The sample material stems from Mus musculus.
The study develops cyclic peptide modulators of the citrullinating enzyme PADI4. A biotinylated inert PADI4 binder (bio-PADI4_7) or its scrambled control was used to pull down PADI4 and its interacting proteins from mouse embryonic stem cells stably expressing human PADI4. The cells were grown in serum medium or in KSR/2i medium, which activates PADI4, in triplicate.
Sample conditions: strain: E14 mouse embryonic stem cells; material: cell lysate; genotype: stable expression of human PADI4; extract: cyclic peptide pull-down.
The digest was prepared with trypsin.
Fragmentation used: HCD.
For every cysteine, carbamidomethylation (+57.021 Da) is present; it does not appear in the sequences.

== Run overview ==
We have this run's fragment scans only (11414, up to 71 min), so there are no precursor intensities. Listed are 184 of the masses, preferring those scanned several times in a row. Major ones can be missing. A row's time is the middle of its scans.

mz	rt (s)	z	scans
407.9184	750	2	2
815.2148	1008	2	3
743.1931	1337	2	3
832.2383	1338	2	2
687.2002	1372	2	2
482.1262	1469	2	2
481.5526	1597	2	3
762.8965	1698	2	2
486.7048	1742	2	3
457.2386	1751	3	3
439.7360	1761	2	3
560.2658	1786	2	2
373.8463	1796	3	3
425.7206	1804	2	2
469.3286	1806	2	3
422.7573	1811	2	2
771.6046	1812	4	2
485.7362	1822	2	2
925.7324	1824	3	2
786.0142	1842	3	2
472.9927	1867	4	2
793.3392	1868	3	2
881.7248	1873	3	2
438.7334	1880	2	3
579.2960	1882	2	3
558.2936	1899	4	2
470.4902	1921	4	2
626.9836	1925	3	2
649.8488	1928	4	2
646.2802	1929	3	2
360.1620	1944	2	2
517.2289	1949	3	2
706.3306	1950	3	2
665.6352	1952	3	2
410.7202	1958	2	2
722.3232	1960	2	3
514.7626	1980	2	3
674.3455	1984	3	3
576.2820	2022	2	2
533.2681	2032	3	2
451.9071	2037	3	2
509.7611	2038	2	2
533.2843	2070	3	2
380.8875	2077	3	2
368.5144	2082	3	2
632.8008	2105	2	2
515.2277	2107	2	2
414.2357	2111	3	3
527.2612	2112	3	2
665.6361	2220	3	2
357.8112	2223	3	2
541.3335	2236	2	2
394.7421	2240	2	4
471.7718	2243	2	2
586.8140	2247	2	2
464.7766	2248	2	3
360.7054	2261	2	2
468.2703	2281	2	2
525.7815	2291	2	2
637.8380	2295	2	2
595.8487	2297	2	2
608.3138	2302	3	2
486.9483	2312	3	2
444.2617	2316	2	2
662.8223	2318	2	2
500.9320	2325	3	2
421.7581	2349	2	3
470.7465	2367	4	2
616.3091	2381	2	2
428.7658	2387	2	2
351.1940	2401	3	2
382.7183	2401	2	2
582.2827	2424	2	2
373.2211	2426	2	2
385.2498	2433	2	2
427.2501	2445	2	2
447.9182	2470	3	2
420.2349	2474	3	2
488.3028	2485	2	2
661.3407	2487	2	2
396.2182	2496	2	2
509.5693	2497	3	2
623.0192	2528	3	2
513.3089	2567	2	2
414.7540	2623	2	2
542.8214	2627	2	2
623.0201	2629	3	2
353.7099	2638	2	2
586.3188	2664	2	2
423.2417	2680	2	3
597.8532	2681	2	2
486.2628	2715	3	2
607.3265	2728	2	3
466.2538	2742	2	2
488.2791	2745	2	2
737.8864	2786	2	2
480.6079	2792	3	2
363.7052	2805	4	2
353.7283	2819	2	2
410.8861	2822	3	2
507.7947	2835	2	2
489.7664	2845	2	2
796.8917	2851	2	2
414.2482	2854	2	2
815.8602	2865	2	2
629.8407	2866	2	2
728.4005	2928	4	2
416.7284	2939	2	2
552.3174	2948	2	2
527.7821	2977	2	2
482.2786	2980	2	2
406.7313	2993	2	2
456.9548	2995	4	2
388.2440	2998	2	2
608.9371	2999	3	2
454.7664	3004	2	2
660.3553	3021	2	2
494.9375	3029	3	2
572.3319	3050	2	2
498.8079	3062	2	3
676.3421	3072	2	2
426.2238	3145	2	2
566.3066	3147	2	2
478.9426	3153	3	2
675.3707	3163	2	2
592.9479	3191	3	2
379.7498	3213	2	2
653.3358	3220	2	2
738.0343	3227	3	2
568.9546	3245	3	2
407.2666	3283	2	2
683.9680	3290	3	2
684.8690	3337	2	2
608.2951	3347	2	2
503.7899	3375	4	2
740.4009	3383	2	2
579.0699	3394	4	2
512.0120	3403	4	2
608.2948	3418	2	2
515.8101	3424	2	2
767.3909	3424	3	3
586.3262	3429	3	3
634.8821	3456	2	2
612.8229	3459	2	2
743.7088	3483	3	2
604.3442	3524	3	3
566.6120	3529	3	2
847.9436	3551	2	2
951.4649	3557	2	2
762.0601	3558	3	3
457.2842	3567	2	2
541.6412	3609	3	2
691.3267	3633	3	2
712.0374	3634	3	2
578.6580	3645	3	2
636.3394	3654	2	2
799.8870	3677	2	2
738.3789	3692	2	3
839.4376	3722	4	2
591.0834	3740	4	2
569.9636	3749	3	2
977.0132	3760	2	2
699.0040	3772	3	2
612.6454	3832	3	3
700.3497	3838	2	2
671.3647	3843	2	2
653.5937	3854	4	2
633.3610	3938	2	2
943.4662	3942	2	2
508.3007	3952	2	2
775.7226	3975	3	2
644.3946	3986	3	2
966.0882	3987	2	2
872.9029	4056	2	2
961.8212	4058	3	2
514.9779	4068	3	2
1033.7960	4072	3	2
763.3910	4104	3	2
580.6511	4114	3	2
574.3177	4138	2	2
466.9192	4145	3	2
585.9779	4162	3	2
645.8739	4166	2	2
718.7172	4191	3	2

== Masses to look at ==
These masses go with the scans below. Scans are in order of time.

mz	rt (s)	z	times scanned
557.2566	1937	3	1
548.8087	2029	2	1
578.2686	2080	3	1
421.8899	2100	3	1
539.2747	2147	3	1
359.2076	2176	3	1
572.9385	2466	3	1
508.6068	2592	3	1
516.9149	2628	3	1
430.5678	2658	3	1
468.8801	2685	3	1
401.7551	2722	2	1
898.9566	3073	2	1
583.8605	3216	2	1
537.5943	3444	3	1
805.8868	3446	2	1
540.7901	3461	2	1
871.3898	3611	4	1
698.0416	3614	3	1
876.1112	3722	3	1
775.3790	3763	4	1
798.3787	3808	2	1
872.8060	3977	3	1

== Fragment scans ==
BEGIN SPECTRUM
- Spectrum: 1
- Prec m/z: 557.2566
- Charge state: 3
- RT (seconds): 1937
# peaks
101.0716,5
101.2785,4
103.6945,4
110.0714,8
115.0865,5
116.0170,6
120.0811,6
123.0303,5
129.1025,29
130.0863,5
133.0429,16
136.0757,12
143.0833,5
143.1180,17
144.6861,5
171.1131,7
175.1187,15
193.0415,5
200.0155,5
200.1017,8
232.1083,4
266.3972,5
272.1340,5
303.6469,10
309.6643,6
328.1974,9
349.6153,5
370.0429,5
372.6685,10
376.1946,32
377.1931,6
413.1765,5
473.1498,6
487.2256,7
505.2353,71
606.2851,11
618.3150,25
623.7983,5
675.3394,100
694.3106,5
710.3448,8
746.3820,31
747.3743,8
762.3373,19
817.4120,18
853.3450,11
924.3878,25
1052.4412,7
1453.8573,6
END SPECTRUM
Potential peptides:
1. KAQYDSCAAGLESNR (confidence 0.99)
Assigned peaks: 175.12 = y1; 376.19 = y3; 505.24 = y4; 618.32 = y5; 309.66 = y5 2+; 675.34 = y6; 746.38 = y7; 817.41 = y8; 328.20 = b3; 606.29 = b5; 303.65 = b5 2+; 853.35 = b7; 924.39 = b8; 1052.44 = b10; 272.13 = y2-NH3; 487.23 = y4-H2O; 762.34 = y14-H2O 2+; 143.12 = int GL-CO; 171.11 = int GL; 200.10 = int AQ; 101.07 = immonium Q; 133.04 = immonium C(cam); 136.08 = immonium Y

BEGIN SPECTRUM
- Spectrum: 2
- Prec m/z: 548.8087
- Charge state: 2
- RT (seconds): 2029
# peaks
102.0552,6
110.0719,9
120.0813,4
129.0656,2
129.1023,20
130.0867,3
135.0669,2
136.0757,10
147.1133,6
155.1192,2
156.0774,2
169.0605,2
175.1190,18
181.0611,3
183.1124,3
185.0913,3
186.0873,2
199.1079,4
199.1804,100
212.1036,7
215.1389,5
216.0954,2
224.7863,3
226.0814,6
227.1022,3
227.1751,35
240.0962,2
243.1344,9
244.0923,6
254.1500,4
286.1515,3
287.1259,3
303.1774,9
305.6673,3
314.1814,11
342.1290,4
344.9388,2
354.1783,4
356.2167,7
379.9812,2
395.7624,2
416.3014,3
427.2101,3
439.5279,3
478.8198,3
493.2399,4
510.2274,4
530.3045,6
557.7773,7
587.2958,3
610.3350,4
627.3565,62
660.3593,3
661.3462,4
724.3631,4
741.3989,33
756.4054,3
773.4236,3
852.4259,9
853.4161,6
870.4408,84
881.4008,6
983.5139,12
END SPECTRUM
Potential peptides:
1. IIENPNIQR (confidence 0.99)
Assigned peaks: 175.12 = y1; 303.18 = y2; 530.30 = y4; 627.36 = y5; 314.18 = y5 2+; 741.40 = y6; 870.44 = y7; 227.18 = b2; 356.22 = b3; 286.15 = y2-NH3; 610.34 = y5-NH3; 305.67 = y5-NH3 2+; 852.43 = y7-H2O; 853.42 = y7-NH3; 427.21 = y7-NH3 2+; 199.18 = a2; 212.10 = int NP; 215.14 = int IE-CO; 216.10 = int EN-CO; 226.08 = int EN-H2O; 243.13 = int IE; 244.09 = int EN; 102.06 = immonium E

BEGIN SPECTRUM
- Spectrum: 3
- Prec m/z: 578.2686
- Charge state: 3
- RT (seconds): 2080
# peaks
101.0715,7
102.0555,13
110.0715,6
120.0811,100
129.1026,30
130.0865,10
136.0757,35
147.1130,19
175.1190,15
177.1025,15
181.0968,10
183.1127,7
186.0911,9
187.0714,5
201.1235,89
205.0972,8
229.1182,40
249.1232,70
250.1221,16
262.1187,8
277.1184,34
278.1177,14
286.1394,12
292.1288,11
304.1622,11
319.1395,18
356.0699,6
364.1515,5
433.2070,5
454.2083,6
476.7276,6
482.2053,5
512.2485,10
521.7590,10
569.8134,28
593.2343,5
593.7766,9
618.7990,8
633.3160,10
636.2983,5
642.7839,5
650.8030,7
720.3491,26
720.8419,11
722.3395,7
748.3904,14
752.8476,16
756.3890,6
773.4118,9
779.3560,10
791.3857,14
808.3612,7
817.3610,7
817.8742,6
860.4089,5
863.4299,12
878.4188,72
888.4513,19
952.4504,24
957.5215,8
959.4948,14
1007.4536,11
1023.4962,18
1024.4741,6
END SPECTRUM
Potential peptides:
1. VEGFNYAGM[Oxidation]GNSTNKK (confidence 0.99)
Assigned peaks: 147.11 = y1; 748.39 = y7; 952.45 = y9; 476.73 = y9 2+; 1023.50 = y10; 512.25 = y10 2+; 593.78 = y11 2+; 650.80 = y12 2+; 752.85 = y14 2+; 817.36 = y15 2+; 229.12 = b2; 286.14 = b3; 433.21 = b4; 129.10 = y1-H2O; 130.09 = y1-NH3; 878.42 = y8-NH3; 888.45 = y9-CH4SO; 959.49 = y10-CH4SO; 618.80 = y12-CH4SO 2+; 720.84 = y14-CH4SO 2+; 808.36 = y15-H2O 2+; 201.12 = a2; 177.10 = int GF-CO; 187.07 = int EG; 205.10 = int GF; 262.12 = int FN; 292.13 = int YAG; 319.14 = int GFN; 482.21 = int GFNY; 102.06 = immonium E; 120.08 = immonium F; 136.08 = immonium Y

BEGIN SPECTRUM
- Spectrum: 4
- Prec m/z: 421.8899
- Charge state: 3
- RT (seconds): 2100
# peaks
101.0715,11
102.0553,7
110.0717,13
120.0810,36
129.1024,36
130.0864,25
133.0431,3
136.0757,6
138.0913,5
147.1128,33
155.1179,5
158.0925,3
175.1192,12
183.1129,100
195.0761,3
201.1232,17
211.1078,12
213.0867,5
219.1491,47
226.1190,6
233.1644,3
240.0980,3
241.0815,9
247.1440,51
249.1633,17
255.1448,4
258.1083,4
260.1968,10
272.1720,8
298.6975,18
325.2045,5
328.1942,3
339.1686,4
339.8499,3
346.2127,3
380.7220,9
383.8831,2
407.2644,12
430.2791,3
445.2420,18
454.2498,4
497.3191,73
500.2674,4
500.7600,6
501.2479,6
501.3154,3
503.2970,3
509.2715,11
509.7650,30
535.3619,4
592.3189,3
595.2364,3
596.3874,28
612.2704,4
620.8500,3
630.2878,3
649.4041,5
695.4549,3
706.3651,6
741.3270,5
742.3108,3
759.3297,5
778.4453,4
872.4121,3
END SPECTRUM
Potential peptides:
1. EVQEENKFLK (confidence 0.99)
Assigned peaks: 147.11 = y1; 260.20 = y2; 407.26 = y3; 535.36 = y4; 649.40 = y5; 325.20 = y5 2+; 778.45 = y6; 454.25 = y7 2+; 129.10 = y1-H2O; 130.09 = y1-NH3; 380.72 = y6-H2O 2+; 445.24 = y7-H2O 2+; 509.27 = y8-H2O 2+; 509.77 = y8-NH3 2+; 211.11 = b2-H2O; 339.17 = b3-H2O; 102.06 = a1; 201.12 = a2; 503.30 = int NKFL; 101.07 = immonium Q; 120.08 = immonium F
Probable co-eluting peptide: FVVPKPR, 2+, precursor 421.76. Ions: 175.12 = y1; 247.14 = b2; 272.17 = y2; 346.21 = b3; 497.32 = y4; 596.39 = y5; 695.45 = y6

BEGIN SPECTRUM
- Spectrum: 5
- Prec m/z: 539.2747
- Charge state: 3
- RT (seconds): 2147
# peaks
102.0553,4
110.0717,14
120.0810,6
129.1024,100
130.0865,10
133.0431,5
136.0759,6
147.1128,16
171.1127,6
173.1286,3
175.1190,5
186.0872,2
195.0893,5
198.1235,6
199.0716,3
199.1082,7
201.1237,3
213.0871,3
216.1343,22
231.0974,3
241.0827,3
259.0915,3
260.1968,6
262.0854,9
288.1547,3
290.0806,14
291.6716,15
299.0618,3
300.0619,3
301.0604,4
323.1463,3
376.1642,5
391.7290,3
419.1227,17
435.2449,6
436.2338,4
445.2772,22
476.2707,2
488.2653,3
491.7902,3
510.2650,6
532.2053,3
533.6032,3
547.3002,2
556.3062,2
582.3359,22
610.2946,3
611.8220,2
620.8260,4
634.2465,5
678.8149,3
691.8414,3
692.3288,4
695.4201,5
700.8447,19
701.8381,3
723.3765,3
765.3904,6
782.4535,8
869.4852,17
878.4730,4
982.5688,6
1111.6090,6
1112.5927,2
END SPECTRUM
Potential peptides:
1. SKCEELSSLHGQLK (confidence 0.99)
Assigned peaks: 147.11 = y1; 260.20 = y2; 445.28 = y4; 582.34 = y5; 291.67 = y5 2+; 695.42 = y6; 782.45 = y7; 391.73 = y7 2+; 869.49 = y8; 435.24 = y8 2+; 982.57 = y9; 491.79 = y9 2+; 1111.61 = y10; 556.31 = y10 2+; 620.83 = y11 2+; 700.84 = y12 2+; 510.27 = y13 3+; 216.13 = b2; 376.16 = b3; 634.25 = b5; 678.81 = b12 2+; 129.10 = y1-H2O; 130.09 = y1-NH3; 547.30 = y10-H2O 2+; 611.82 = y11-H2O 2+; 691.84 = y12-H2O 2+; 692.33 = y12-NH3 2+; 198.12 = b2-H2O; 199.11 = b2-NH3; 533.60 = prec-NH3 3+; 173.13 = int LS-CO; 186.09 = int GQ; 195.09 = int HG; 201.12 = int LS; 231.10 = int EE-CO; 241.08 = int EE-H2O; 259.09 = int EE; 262.09 = int CE-CO; 288.15 = int LSS; 290.08 = int CE; 323.15 = int HGQ; 419.12 = int CEE; 436.23 = int LHGQ; 532.21 = int CEEL; 102.06 = immonium E; 110.07 = immonium H; 133.04 = immonium C(cam)

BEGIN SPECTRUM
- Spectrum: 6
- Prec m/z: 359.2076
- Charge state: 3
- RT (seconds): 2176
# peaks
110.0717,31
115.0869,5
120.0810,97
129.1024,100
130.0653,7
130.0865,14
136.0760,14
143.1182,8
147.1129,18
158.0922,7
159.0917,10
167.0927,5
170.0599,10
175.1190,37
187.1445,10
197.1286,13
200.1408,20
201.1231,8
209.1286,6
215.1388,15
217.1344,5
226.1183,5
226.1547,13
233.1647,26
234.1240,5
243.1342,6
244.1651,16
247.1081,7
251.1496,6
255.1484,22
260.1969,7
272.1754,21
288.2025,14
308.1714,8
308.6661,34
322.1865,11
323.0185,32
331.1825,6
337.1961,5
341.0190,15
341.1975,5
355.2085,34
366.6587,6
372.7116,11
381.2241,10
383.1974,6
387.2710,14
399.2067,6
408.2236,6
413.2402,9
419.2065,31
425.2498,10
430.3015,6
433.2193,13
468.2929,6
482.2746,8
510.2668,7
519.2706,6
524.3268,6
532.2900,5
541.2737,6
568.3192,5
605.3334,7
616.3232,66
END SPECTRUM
Potential peptides:
1. FIAKPCALR (confidence 0.99)
Assigned peaks: 175.12 = y1; 288.20 = y2; 519.27 = y4; 616.32 = y5; 308.67 = y5 2+; 372.71 = y6 2+; 158.09 = y1-NH3; 233.16 = a2; 120.08 = immonium F

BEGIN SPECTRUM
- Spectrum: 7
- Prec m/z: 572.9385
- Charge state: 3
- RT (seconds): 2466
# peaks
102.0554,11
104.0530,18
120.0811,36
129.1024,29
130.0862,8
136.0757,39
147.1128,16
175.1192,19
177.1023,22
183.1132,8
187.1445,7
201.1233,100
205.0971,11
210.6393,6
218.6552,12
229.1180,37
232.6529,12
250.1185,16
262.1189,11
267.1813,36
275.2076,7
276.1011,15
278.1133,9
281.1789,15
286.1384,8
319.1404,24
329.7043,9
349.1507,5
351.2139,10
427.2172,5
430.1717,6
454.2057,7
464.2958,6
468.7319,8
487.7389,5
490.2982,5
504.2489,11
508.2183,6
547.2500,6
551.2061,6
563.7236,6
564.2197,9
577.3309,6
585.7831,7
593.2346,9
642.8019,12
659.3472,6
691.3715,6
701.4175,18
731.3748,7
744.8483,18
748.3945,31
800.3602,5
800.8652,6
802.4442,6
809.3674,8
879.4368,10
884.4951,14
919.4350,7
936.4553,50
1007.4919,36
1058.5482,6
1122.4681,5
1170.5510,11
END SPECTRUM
Relative to scan 3, this peptide measures about 15.99 Da lighter. Recurring here: scan 3's b2, b3, y1 and y7. Shifted by that mass, divided by the ion's charge: scan 3's y9 to 936.46, y9 2+ to 468.73, y10 to 1007.49, y10 2+ to 504.25, y11 2+ to 585.78.
Potential peptides:
1. VEGFNYAGMGNSTNKK (confidence 0.99)
Assigned peaks: 147.11 = y1; 275.21 = y2; 490.30 = y4; 577.33 = y5; 691.37 = y6; 748.39 = y7; 879.44 = y8; 936.46 = y9; 468.73 = y9 2+; 1007.49 = y10; 504.25 = y10 2+; 1170.55 = y11; 585.78 = y11 2+; 642.80 = y12 2+; 744.85 = y14 2+; 809.37 = y15 2+; 229.12 = b2; 286.14 = b3; 547.25 = b5; 129.10 = y1-H2O; 130.09 = y1-NH3; 731.37 = y7-NH3; 919.44 = y9-NH3; 800.36 = y15-H2O 2+; 1122.47 = b11-H2O; 201.12 = a2; 177.10 = int GF-CO; 205.10 = int GF; 250.12 = int NY-CO; 262.12 = int FN; 278.11 = int NY; 319.14 = int GFN; 349.15 = int NYA; 102.06 = immonium E; 104.05 = immonium M; 120.08 = immonium F; 136.08 = immonium Y; 800.87 = y15-H2O 2+ 13C

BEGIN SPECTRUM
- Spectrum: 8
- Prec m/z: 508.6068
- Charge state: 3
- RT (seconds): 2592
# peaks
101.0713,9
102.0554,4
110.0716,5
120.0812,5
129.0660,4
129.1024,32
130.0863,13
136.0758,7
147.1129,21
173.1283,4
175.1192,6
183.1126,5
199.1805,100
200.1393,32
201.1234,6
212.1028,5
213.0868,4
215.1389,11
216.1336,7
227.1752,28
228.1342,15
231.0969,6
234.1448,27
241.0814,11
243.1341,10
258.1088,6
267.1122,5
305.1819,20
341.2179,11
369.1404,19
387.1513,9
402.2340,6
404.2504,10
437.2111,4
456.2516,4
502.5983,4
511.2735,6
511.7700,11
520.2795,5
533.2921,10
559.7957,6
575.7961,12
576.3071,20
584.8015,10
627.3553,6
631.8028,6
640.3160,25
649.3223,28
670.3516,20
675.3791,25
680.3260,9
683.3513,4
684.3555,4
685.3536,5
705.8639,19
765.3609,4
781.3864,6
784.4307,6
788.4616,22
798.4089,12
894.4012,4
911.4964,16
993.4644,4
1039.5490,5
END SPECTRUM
Potential peptides:
1. LLEEQLQHEVASK (confidence 0.99)
Assigned peaks: 147.11 = y1; 234.14 = y2; 305.18 = y3; 404.25 = y4; 533.29 = y5; 670.35 = y6; 798.41 = y7; 911.50 = y8; 456.25 = y8 2+; 1039.55 = y9; 520.28 = y9 2+; 584.80 = y10 2+; 649.32 = y11 2+; 705.86 = y12 2+; 227.18 = b2; 129.10 = y1-H2O; 130.09 = y1-NH3; 216.13 = y2-H2O; 781.39 = y7-NH3; 511.27 = y9-H2O 2+; 511.77 = y9-NH3 2+; 575.80 = y10-H2O 2+; 640.32 = y11-H2O 2+; 199.18 = a2; 502.60 = prec-H2O 3+; 215.14 = int LE-CO; 243.13 = int LE; 258.11 = int EQ; 369.14 = int EEQ-H2O; 387.15 = int EEQ; 437.21 = int HEVA; 101.07 = immonium Q; 102.06 = immonium E; 110.07 = immonium H

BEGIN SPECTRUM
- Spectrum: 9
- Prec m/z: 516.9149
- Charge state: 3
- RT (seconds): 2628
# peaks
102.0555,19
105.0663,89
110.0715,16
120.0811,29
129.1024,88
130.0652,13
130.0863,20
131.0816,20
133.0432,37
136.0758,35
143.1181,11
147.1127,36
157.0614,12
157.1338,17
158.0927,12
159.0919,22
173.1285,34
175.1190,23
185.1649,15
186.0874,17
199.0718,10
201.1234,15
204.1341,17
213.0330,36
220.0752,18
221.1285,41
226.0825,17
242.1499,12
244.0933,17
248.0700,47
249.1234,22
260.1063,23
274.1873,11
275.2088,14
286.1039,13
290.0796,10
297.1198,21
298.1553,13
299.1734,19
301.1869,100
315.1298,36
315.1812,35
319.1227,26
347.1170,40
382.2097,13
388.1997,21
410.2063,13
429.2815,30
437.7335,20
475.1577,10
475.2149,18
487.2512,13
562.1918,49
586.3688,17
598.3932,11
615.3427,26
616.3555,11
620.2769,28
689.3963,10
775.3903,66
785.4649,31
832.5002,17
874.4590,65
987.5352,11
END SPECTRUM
Potential peptides:
1. SCENAIVCWKPGK (confidence 0.99)
Assigned peaks: 147.11 = y1; 204.13 = y2; 301.19 = y3; 429.28 = y4; 775.39 = y6; 388.20 = y6 2+; 874.46 = y7; 437.73 = y7 2+; 987.54 = y8; 248.07 = b2; 562.19 = b5; 129.10 = y1-H2O; 130.09 = y1-NH3; 220.08 = a2; 297.12 = int ENA-H2O; 299.17 = int NAI; 315.13 = int ENA; 475.16 = int CENA; 475.21 = int CWK; 102.06 = immonium E; 133.04 = immonium C(cam); 159.09 = immonium W

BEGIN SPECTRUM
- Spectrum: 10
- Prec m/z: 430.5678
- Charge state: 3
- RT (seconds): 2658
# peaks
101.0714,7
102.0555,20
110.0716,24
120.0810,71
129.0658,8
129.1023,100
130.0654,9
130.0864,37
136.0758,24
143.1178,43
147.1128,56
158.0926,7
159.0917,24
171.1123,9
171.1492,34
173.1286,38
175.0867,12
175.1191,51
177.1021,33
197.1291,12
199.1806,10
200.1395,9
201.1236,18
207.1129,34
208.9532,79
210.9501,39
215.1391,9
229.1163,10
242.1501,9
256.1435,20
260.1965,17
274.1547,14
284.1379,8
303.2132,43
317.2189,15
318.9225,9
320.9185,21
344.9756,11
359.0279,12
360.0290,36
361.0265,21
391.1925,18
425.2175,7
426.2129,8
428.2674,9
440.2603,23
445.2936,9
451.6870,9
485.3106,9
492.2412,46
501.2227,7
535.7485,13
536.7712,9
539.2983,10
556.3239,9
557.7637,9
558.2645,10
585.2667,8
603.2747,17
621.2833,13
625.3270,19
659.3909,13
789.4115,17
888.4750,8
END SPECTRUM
Potential peptides:
1. KWLQLETSER (confidence 0.90)
Assigned peaks: 175.12 = y1; 391.19 = y3; 492.24 = y4; 621.28 = y5; 158.09 = b2 2+; 428.27 = b3; 556.32 = b4; 603.27 = y5-H2O; 539.30 = b4-NH3; 101.07 = immonium Q; 102.06 = immonium E; 159.09 = immonium W

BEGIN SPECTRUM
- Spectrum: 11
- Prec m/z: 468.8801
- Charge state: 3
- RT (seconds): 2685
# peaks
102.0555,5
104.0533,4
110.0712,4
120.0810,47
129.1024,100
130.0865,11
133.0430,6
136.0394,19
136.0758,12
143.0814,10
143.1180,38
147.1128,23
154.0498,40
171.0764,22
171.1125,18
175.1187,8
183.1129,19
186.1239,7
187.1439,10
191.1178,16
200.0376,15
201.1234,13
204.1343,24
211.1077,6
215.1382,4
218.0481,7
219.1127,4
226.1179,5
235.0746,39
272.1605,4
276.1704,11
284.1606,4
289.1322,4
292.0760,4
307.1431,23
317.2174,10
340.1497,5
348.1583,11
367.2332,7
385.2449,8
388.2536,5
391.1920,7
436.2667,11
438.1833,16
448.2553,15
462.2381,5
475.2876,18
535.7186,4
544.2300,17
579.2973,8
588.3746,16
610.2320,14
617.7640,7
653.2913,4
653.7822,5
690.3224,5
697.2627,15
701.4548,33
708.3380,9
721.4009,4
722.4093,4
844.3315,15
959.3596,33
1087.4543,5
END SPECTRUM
Potential peptides:
1. VAFKDFSGDMCK (confidence 0.99)
Assigned peaks: 147.11 = y1; 307.14 = y2; 438.18 = y3; 610.23 = y5; 697.26 = y6; 844.33 = y7; 959.36 = y8; 1087.45 = y9; 544.23 = y9 2+; 617.76 = y10 2+; 171.11 = b2; 129.10 = y1-H2O; 130.09 = y1-NH3; 289.13 = y2-H2O; 535.72 = y9-NH3 2+; 143.12 = a2; 104.05 = immonium M; 120.08 = immonium F; 133.04 = immonium C(cam)

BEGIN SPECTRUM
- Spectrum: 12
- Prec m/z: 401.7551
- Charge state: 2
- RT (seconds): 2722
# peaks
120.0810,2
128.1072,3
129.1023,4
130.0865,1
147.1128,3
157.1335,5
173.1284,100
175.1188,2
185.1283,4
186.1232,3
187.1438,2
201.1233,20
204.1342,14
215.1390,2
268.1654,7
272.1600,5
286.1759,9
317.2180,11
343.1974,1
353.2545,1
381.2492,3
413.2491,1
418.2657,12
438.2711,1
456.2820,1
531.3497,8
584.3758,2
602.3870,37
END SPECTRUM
Potential peptides:
1. TVAASILK (confidence 0.90)
Assigned peaks: 147.11 = y1; 531.35 = y5; 602.39 = y6; 201.12 = b2; 272.16 = b3; 343.20 = b4; 129.10 = y1-H2O; 130.09 = y1-NH3; 584.38 = y6-H2O; 173.13 = a2

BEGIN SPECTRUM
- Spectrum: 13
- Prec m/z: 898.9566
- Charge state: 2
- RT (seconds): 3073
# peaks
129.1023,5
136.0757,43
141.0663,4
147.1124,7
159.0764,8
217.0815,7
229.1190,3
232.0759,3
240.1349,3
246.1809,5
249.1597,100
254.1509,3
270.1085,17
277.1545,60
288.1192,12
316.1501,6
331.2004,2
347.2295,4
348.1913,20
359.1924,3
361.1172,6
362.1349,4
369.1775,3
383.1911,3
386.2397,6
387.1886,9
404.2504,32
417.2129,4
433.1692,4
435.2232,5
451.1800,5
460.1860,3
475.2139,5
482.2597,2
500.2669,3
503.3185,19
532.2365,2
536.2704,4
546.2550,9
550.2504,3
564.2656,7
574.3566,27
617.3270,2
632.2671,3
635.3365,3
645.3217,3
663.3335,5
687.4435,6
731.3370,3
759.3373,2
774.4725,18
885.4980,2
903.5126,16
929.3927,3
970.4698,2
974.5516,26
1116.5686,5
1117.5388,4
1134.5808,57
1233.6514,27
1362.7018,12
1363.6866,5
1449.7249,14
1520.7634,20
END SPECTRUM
Potential peptides:
1. YIASEVCAESIAVGTVK (confidence 0.99)
Assigned peaks: 147.11 = y1; 246.18 = y2; 347.23 = y3; 404.25 = y4; 503.32 = y5; 574.36 = y6; 687.44 = y7; 774.47 = y8; 903.51 = y9; 974.55 = y10; 1134.58 = y11; 1233.65 = y12; 617.33 = y12 2+; 1362.70 = y13; 1449.72 = y14; 1520.76 = y15; 277.15 = b2; 348.19 = b3; 435.22 = b4; 564.27 = b5; 663.33 = b6; 129.10 = y1-H2O; 386.24 = y4-H2O; 885.50 = y9-H2O; 1116.57 = y11-H2O; 417.21 = b4-H2O; 546.26 = b5-H2O; 645.32 = b6-H2O; 249.16 = a2; 536.27 = a5; 635.34 = a6; 141.07 = int AS-H2O; 159.08 = int AS; 217.08 = int SE; 229.12 = int EV; 232.08 = int CA; 270.11 = int ASE-H2O; 288.12 = int ASE; 316.15 = int SEV; 361.12 = int CAE; 387.19 = int ASEV; 460.19 = int EVCA; 136.08 = immonium Y

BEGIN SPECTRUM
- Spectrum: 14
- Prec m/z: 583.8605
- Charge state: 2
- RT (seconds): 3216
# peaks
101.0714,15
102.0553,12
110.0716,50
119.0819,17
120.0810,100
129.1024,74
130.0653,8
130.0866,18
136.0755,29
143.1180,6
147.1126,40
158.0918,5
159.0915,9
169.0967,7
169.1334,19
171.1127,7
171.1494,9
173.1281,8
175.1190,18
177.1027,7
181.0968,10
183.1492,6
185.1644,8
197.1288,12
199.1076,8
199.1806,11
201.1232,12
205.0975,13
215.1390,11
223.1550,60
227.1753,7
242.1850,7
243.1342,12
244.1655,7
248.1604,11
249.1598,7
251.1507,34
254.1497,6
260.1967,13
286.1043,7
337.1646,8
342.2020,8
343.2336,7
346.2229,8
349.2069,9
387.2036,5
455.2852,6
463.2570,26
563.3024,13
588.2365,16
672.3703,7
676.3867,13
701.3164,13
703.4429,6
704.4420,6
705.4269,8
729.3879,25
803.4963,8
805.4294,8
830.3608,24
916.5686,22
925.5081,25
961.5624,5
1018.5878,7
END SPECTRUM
Potential peptides:
1. HIIIDILTTK (confidence 0.99)
Assigned peaks: 147.11 = y1; 248.16 = y2; 349.21 = y3; 803.50 = y7; 916.57 = y8; 251.15 = b2; 705.43 = b6; 129.10 = y1-H2O; 130.09 = y1-NH3; 346.22 = b3-H2O; 223.16 = a2; 342.20 = int IID; 455.29 = int IIID; 110.07 = immonium H

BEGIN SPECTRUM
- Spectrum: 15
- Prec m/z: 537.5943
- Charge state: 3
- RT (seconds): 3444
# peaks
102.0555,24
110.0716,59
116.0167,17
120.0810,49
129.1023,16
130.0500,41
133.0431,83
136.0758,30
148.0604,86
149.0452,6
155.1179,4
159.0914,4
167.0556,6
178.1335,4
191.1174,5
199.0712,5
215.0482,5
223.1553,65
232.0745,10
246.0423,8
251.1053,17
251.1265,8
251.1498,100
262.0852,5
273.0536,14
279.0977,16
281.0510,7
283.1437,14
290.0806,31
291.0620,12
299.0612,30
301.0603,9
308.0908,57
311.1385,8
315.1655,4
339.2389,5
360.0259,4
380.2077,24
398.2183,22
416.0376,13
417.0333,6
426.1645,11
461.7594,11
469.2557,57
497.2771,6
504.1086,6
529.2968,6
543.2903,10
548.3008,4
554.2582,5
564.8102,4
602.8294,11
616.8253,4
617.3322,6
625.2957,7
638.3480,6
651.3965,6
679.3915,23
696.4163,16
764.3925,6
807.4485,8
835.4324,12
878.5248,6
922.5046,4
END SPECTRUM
Potential peptides:
1. HLFAPLKDYFACE (confidence 0.99)
Assigned peaks: 148.06 = y1; 308.09 = y2; 251.15 = b2; 398.22 = b3; 469.26 = b4; 679.39 = b6; 922.50 = b8; 461.76 = b8 2+; 543.29 = b9 2+; 616.83 = b10 2+; 130.05 = y1-H2O; 290.08 = y2-H2O; 380.21 = b3-H2O; 548.30 = b5-H2O; 223.16 = a2; 651.40 = a6; 232.07 = int AC; 279.10 = int DY; 283.14 = int YF-CO; 311.14 = int YF; 339.24 = int PLK; 426.16 = int DYF; 554.26 = int KDYF; 617.33 = int PLKDY; 764.39 = int PLKDYF; 102.06 = immonium E; 110.07 = immonium H; 120.08 = immonium F; 133.04 = immonium C(cam); 136.08 = immonium Y

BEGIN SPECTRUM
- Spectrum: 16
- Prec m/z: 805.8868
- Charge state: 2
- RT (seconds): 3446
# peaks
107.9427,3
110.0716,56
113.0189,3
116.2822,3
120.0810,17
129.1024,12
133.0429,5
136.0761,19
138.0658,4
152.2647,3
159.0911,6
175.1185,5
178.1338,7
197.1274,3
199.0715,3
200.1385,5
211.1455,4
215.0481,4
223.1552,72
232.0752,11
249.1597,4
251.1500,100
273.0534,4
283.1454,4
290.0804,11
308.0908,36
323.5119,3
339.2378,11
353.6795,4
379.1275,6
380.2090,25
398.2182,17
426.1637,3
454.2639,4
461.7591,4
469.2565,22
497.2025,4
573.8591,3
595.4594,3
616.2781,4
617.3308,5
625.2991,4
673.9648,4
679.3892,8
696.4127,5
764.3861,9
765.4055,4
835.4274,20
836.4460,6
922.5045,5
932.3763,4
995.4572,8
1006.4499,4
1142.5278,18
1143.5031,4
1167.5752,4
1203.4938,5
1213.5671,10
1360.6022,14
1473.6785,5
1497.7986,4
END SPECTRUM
Same neutral mass as scan 15, in a different charge state and at about the same time. The peaks in common include that scan's b2, b3, b4, b6, b8, b8 2+ and y2.
Potential peptides:
1. HLFAPLKDYFACE (confidence 0.99)
Assigned peaks: 308.09 = y2; 379.13 = y3; 932.38 = y7; 1142.53 = y9; 1213.57 = y10; 1360.60 = y11; 251.15 = b2; 398.22 = b3; 469.26 = b4; 679.39 = b6; 922.50 = b8; 461.76 = b8 2+; 290.08 = y2-H2O; 380.21 = b3-H2O; 223.16 = a2; 211.15 = int PL; 232.08 = int AC; 339.24 = int PLK; 426.16 = int DYF; 454.26 = int PLKD; 497.20 = int DYFA; 617.33 = int PLKDY; 110.07 = immonium H; 120.08 = immonium F; 133.04 = immonium C(cam); 136.08 = immonium Y

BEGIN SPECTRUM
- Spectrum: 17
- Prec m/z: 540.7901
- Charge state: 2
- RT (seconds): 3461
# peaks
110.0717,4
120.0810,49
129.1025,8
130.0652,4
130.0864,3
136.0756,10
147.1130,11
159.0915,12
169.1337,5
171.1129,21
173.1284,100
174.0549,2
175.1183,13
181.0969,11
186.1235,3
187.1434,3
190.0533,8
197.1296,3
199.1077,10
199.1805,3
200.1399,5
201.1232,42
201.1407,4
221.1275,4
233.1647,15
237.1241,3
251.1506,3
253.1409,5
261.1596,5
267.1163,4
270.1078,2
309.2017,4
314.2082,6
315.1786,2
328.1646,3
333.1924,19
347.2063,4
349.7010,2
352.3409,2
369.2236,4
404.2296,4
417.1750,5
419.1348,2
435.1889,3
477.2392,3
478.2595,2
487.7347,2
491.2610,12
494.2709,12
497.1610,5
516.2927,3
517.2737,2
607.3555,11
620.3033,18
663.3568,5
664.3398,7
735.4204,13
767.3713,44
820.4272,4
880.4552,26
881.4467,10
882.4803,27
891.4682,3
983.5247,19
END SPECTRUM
Potential peptides:
1. SLIFESAWK (confidence 0.99)
Assigned peaks: 147.11 = y1; 333.19 = y2; 404.23 = y3; 491.26 = y4; 620.30 = y5; 767.37 = y6; 880.46 = y7; 201.12 = b2; 314.21 = b3; 129.10 = y1-H2O; 130.09 = y1-NH3; 315.18 = y2-H2O; 173.13 = a2; 233.16 = int IF-CO; 261.16 = int IF; 435.19 = int FESA; 120.08 = immonium F; 159.09 = immonium W

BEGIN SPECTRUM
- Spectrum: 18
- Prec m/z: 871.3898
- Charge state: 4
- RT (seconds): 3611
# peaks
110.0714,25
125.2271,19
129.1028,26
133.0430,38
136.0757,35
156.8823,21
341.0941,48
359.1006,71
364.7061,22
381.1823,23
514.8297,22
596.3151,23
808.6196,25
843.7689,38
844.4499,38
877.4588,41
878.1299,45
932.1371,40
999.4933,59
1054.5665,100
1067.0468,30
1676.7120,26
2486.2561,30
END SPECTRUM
Potential peptides: no confident match

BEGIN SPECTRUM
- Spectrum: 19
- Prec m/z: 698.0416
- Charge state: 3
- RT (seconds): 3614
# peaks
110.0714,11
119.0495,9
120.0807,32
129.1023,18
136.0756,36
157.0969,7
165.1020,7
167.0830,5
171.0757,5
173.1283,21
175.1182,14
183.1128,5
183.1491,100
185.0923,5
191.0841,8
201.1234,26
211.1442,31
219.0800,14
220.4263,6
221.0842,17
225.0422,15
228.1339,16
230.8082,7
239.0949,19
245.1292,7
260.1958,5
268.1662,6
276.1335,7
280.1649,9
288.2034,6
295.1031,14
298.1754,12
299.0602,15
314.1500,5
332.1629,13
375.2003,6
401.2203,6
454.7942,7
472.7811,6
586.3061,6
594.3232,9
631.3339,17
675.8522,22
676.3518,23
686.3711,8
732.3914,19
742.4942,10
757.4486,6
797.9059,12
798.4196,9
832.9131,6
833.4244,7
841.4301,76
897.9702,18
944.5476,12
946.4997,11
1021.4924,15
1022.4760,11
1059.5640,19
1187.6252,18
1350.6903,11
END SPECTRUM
Potential peptides:
1. LSPISMLYQDSDKNVILR (confidence 0.99)
Assigned peaks: 175.12 = y1; 288.20 = y2; 742.49 = y6; 944.55 = y8; 472.78 = y8 2+; 1059.56 = y9; 1187.63 = y10; 594.32 = y10 2+; 1350.69 = y11; 675.85 = y11 2+; 732.39 = y12 2+; 797.91 = y13 2+; 841.43 = y14 2+; 897.97 = y15 2+; 946.50 = y16 2+; 631.33 = y16 3+; 201.12 = b2; 298.18 = b3; 832.91 = y14-NH3 2+; 183.11 = b2-H2O; 280.16 = b3-H2O; 173.13 = a2; 157.10 = int SP-CO; 167.08 = int SP-H2O; 183.15 = int PI-CO; 185.09 = int SP; 191.08 = int SM-CO; 211.14 = int PI; 219.08 = int SM; 245.13 = int ML; 314.15 = int ISM-H2O; 332.16 = int ISM; 136.08 = immonium Y; 676.35 = y11 2+ 13C

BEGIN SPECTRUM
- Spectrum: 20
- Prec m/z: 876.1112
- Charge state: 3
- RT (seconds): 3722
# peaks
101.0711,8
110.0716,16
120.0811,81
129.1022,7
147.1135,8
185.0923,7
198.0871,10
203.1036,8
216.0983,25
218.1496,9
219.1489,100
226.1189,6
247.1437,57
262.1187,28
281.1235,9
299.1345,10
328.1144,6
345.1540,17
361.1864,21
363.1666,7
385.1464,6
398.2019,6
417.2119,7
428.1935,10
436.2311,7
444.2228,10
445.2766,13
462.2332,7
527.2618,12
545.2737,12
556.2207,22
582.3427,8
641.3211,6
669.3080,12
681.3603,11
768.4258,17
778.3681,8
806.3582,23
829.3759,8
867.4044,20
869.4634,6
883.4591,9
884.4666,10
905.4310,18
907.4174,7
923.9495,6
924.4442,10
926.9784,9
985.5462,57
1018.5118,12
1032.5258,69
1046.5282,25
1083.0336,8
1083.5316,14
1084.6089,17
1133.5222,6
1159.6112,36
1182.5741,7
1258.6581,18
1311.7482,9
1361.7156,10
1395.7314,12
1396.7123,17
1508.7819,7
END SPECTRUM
Potential peptides:
1. VFNTTPDDLDLHVIYDVSHNIAK (confidence 0.99)
Assigned peaks: 147.11 = y1; 218.15 = y2; 445.28 = y4; 582.34 = y5; 768.43 = y7; 883.46 = y8; 1046.53 = y9; 1159.61 = y10; 1258.66 = y11; 1395.73 = y12; 1032.53 = y18 2+; 1083.03 = y19 2+; 247.14 = b2; 361.19 = b3; 462.23 = b4; 129.10 = y1-H2O; 444.22 = b4-H2O; 545.27 = b5-H2O; 219.15 = a2; 185.09 = int TT-H2O; 198.09 = int NT-H2O; 203.10 = int TT; 216.10 = int NT; 262.12 = int FN; 328.11 = int PDD; 345.15 = int FNT-H2O; 363.17 = int FNT; 436.23 = int HNIA; 556.22 = int PDDLD; 669.31 = int PDDLDL; 110.07 = immonium H; 120.08 = immonium F; 884.47 = y8 13C; 1083.53 = y19 2+ 13C

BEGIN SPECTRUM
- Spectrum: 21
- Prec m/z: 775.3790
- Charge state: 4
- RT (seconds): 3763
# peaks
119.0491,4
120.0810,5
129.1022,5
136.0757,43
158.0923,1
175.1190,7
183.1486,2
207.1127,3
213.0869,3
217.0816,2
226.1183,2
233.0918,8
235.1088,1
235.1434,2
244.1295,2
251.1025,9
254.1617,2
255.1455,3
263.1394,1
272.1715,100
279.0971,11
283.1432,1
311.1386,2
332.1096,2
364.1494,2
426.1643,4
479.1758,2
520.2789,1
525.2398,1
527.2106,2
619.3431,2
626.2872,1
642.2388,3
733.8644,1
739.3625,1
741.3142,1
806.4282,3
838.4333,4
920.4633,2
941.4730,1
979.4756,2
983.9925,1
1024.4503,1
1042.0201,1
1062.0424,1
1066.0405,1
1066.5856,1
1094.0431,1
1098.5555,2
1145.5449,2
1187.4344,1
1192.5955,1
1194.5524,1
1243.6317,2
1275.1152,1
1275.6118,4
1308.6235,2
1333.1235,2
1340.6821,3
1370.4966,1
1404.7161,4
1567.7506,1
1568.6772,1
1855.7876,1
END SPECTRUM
Potential peptides:
1. YDTDFYVLDKYPLAVRPFYTM[Oxidation]PDPR (confidence 0.60)
2. anything else (confidence 0.40)
Assigned peaks: 175.12 = y1; 272.17 = y2; 838.43 = y14 2+; 279.10 = b2; 642.24 = b5; 158.09 = y1-NH3; 254.16 = y2-H2O; 255.15 = y2-NH3; 1024.45 = y8-H2O; 1094.04 = b18-NH3 2+; 251.10 = a2; 213.09 = int PD; 217.08 = int DT; 235.14 = int YV-CO; 244.13 = int DK; 263.14 = int YV; 283.14 = int FY-CO; 311.14 = int FY; 332.11 = int DTD; 364.15 = int TDF; 426.16 = int DFY; 479.18 = int DTDF; 520.28 = int LDKY; 527.21 = int TDFY; 120.08 = immonium F; 136.08 = immonium Y

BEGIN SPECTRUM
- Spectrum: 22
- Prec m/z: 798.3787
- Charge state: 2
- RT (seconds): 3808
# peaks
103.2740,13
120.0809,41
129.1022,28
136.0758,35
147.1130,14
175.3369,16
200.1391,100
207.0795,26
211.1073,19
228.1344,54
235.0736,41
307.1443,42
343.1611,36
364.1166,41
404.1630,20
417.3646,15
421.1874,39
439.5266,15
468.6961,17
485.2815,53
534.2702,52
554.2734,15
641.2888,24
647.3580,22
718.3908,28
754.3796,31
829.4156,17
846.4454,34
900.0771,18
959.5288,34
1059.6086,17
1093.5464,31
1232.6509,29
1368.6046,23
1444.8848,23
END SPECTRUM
Potential peptides:
1. M[Oxidation]SECLLQALLNCK (confidence 0.90)
Assigned peaks: 147.11 = y1; 307.14 = y2; 421.19 = y3; 534.27 = y4; 647.36 = y5; 718.39 = y6; 846.45 = y7; 959.53 = y8; 1232.65 = y10; 235.07 = b2; 364.12 = b3; 129.10 = y1-H2O; 404.16 = y3-NH3; 829.42 = y7-NH3; 207.08 = a2; 200.14 = int LN-CO; 228.13 = int LN

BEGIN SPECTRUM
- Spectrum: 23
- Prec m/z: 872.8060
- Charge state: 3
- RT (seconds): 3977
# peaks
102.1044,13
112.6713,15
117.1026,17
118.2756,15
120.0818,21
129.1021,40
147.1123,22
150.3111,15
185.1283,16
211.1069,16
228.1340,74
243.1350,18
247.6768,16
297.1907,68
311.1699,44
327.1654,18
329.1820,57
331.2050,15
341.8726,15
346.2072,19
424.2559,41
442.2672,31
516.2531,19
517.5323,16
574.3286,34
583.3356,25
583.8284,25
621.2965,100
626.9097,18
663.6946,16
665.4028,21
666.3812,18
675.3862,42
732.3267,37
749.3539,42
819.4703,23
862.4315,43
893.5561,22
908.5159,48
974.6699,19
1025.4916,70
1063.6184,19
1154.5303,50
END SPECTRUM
Potential peptides:
1. VQTLPAKPSAATLALEYLQGW[Dioxidation]AQK (confidence 0.85)
2. anything else (confidence 0.15)
Assigned peaks: 147.11 = y1; 346.21 = y3; 621.30 = y5; 749.35 = y6; 862.43 = y7; 1025.49 = y8; 1154.53 = y9; 228.13 = b2; 329.18 = b3; 442.27 = b4; 583.34 = b12 2+; 675.39 = b14 2+; 129.10 = y1-H2O; 732.33 = y6-NH3; 211.11 = b2-NH3; 311.17 = b3-H2O; 424.26 = b4-H2O; 574.33 = b12-H2O 2+; 666.38 = b14-H2O 2+; 185.13 = int LA; 243.14 = int LE; 297.19 = int PAK; 327.17 = int PSAA

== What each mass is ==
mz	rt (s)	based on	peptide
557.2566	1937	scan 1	KAQYDSCAAGLESNR
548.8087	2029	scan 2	IIENPNIQR
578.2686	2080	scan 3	VEGFNYAGM[Oxidation]GNSTNKK
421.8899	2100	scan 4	EVQEENKFLK
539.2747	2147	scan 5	SKCEELSSLHGQLK
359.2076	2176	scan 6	FIAKPCALR
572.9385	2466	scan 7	VEGFNYAGMGNSTNKK
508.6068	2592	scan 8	LLEEQLQHEVASK
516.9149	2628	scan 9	SCENAIVCWKPGK
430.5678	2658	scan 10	KWLQLETSER
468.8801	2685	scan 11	VAFKDFSGDMCK
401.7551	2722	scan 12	TVAASILK
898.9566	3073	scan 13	YIASEVCAESIAVGTVK
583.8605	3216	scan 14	HIIIDILTTK
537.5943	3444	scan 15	HLFAPLKDYFACE
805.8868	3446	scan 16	HLFAPLKDYFACE
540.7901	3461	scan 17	SLIFESAWK
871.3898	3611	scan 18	unassigned
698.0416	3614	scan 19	LSPISMLYQDSDKNVILR
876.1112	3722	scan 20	VFNTTPDDLDLHVIYDVSHNIAK
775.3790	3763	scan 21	YDTDFYVLDKYPLAVRPFYTM[Oxidation]PDPR (uncertain)
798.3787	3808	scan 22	M[Oxidation]SECLLQALLNCK
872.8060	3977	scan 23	VQTLPAKPSAATLALEYLQGW[Dioxidation]AQK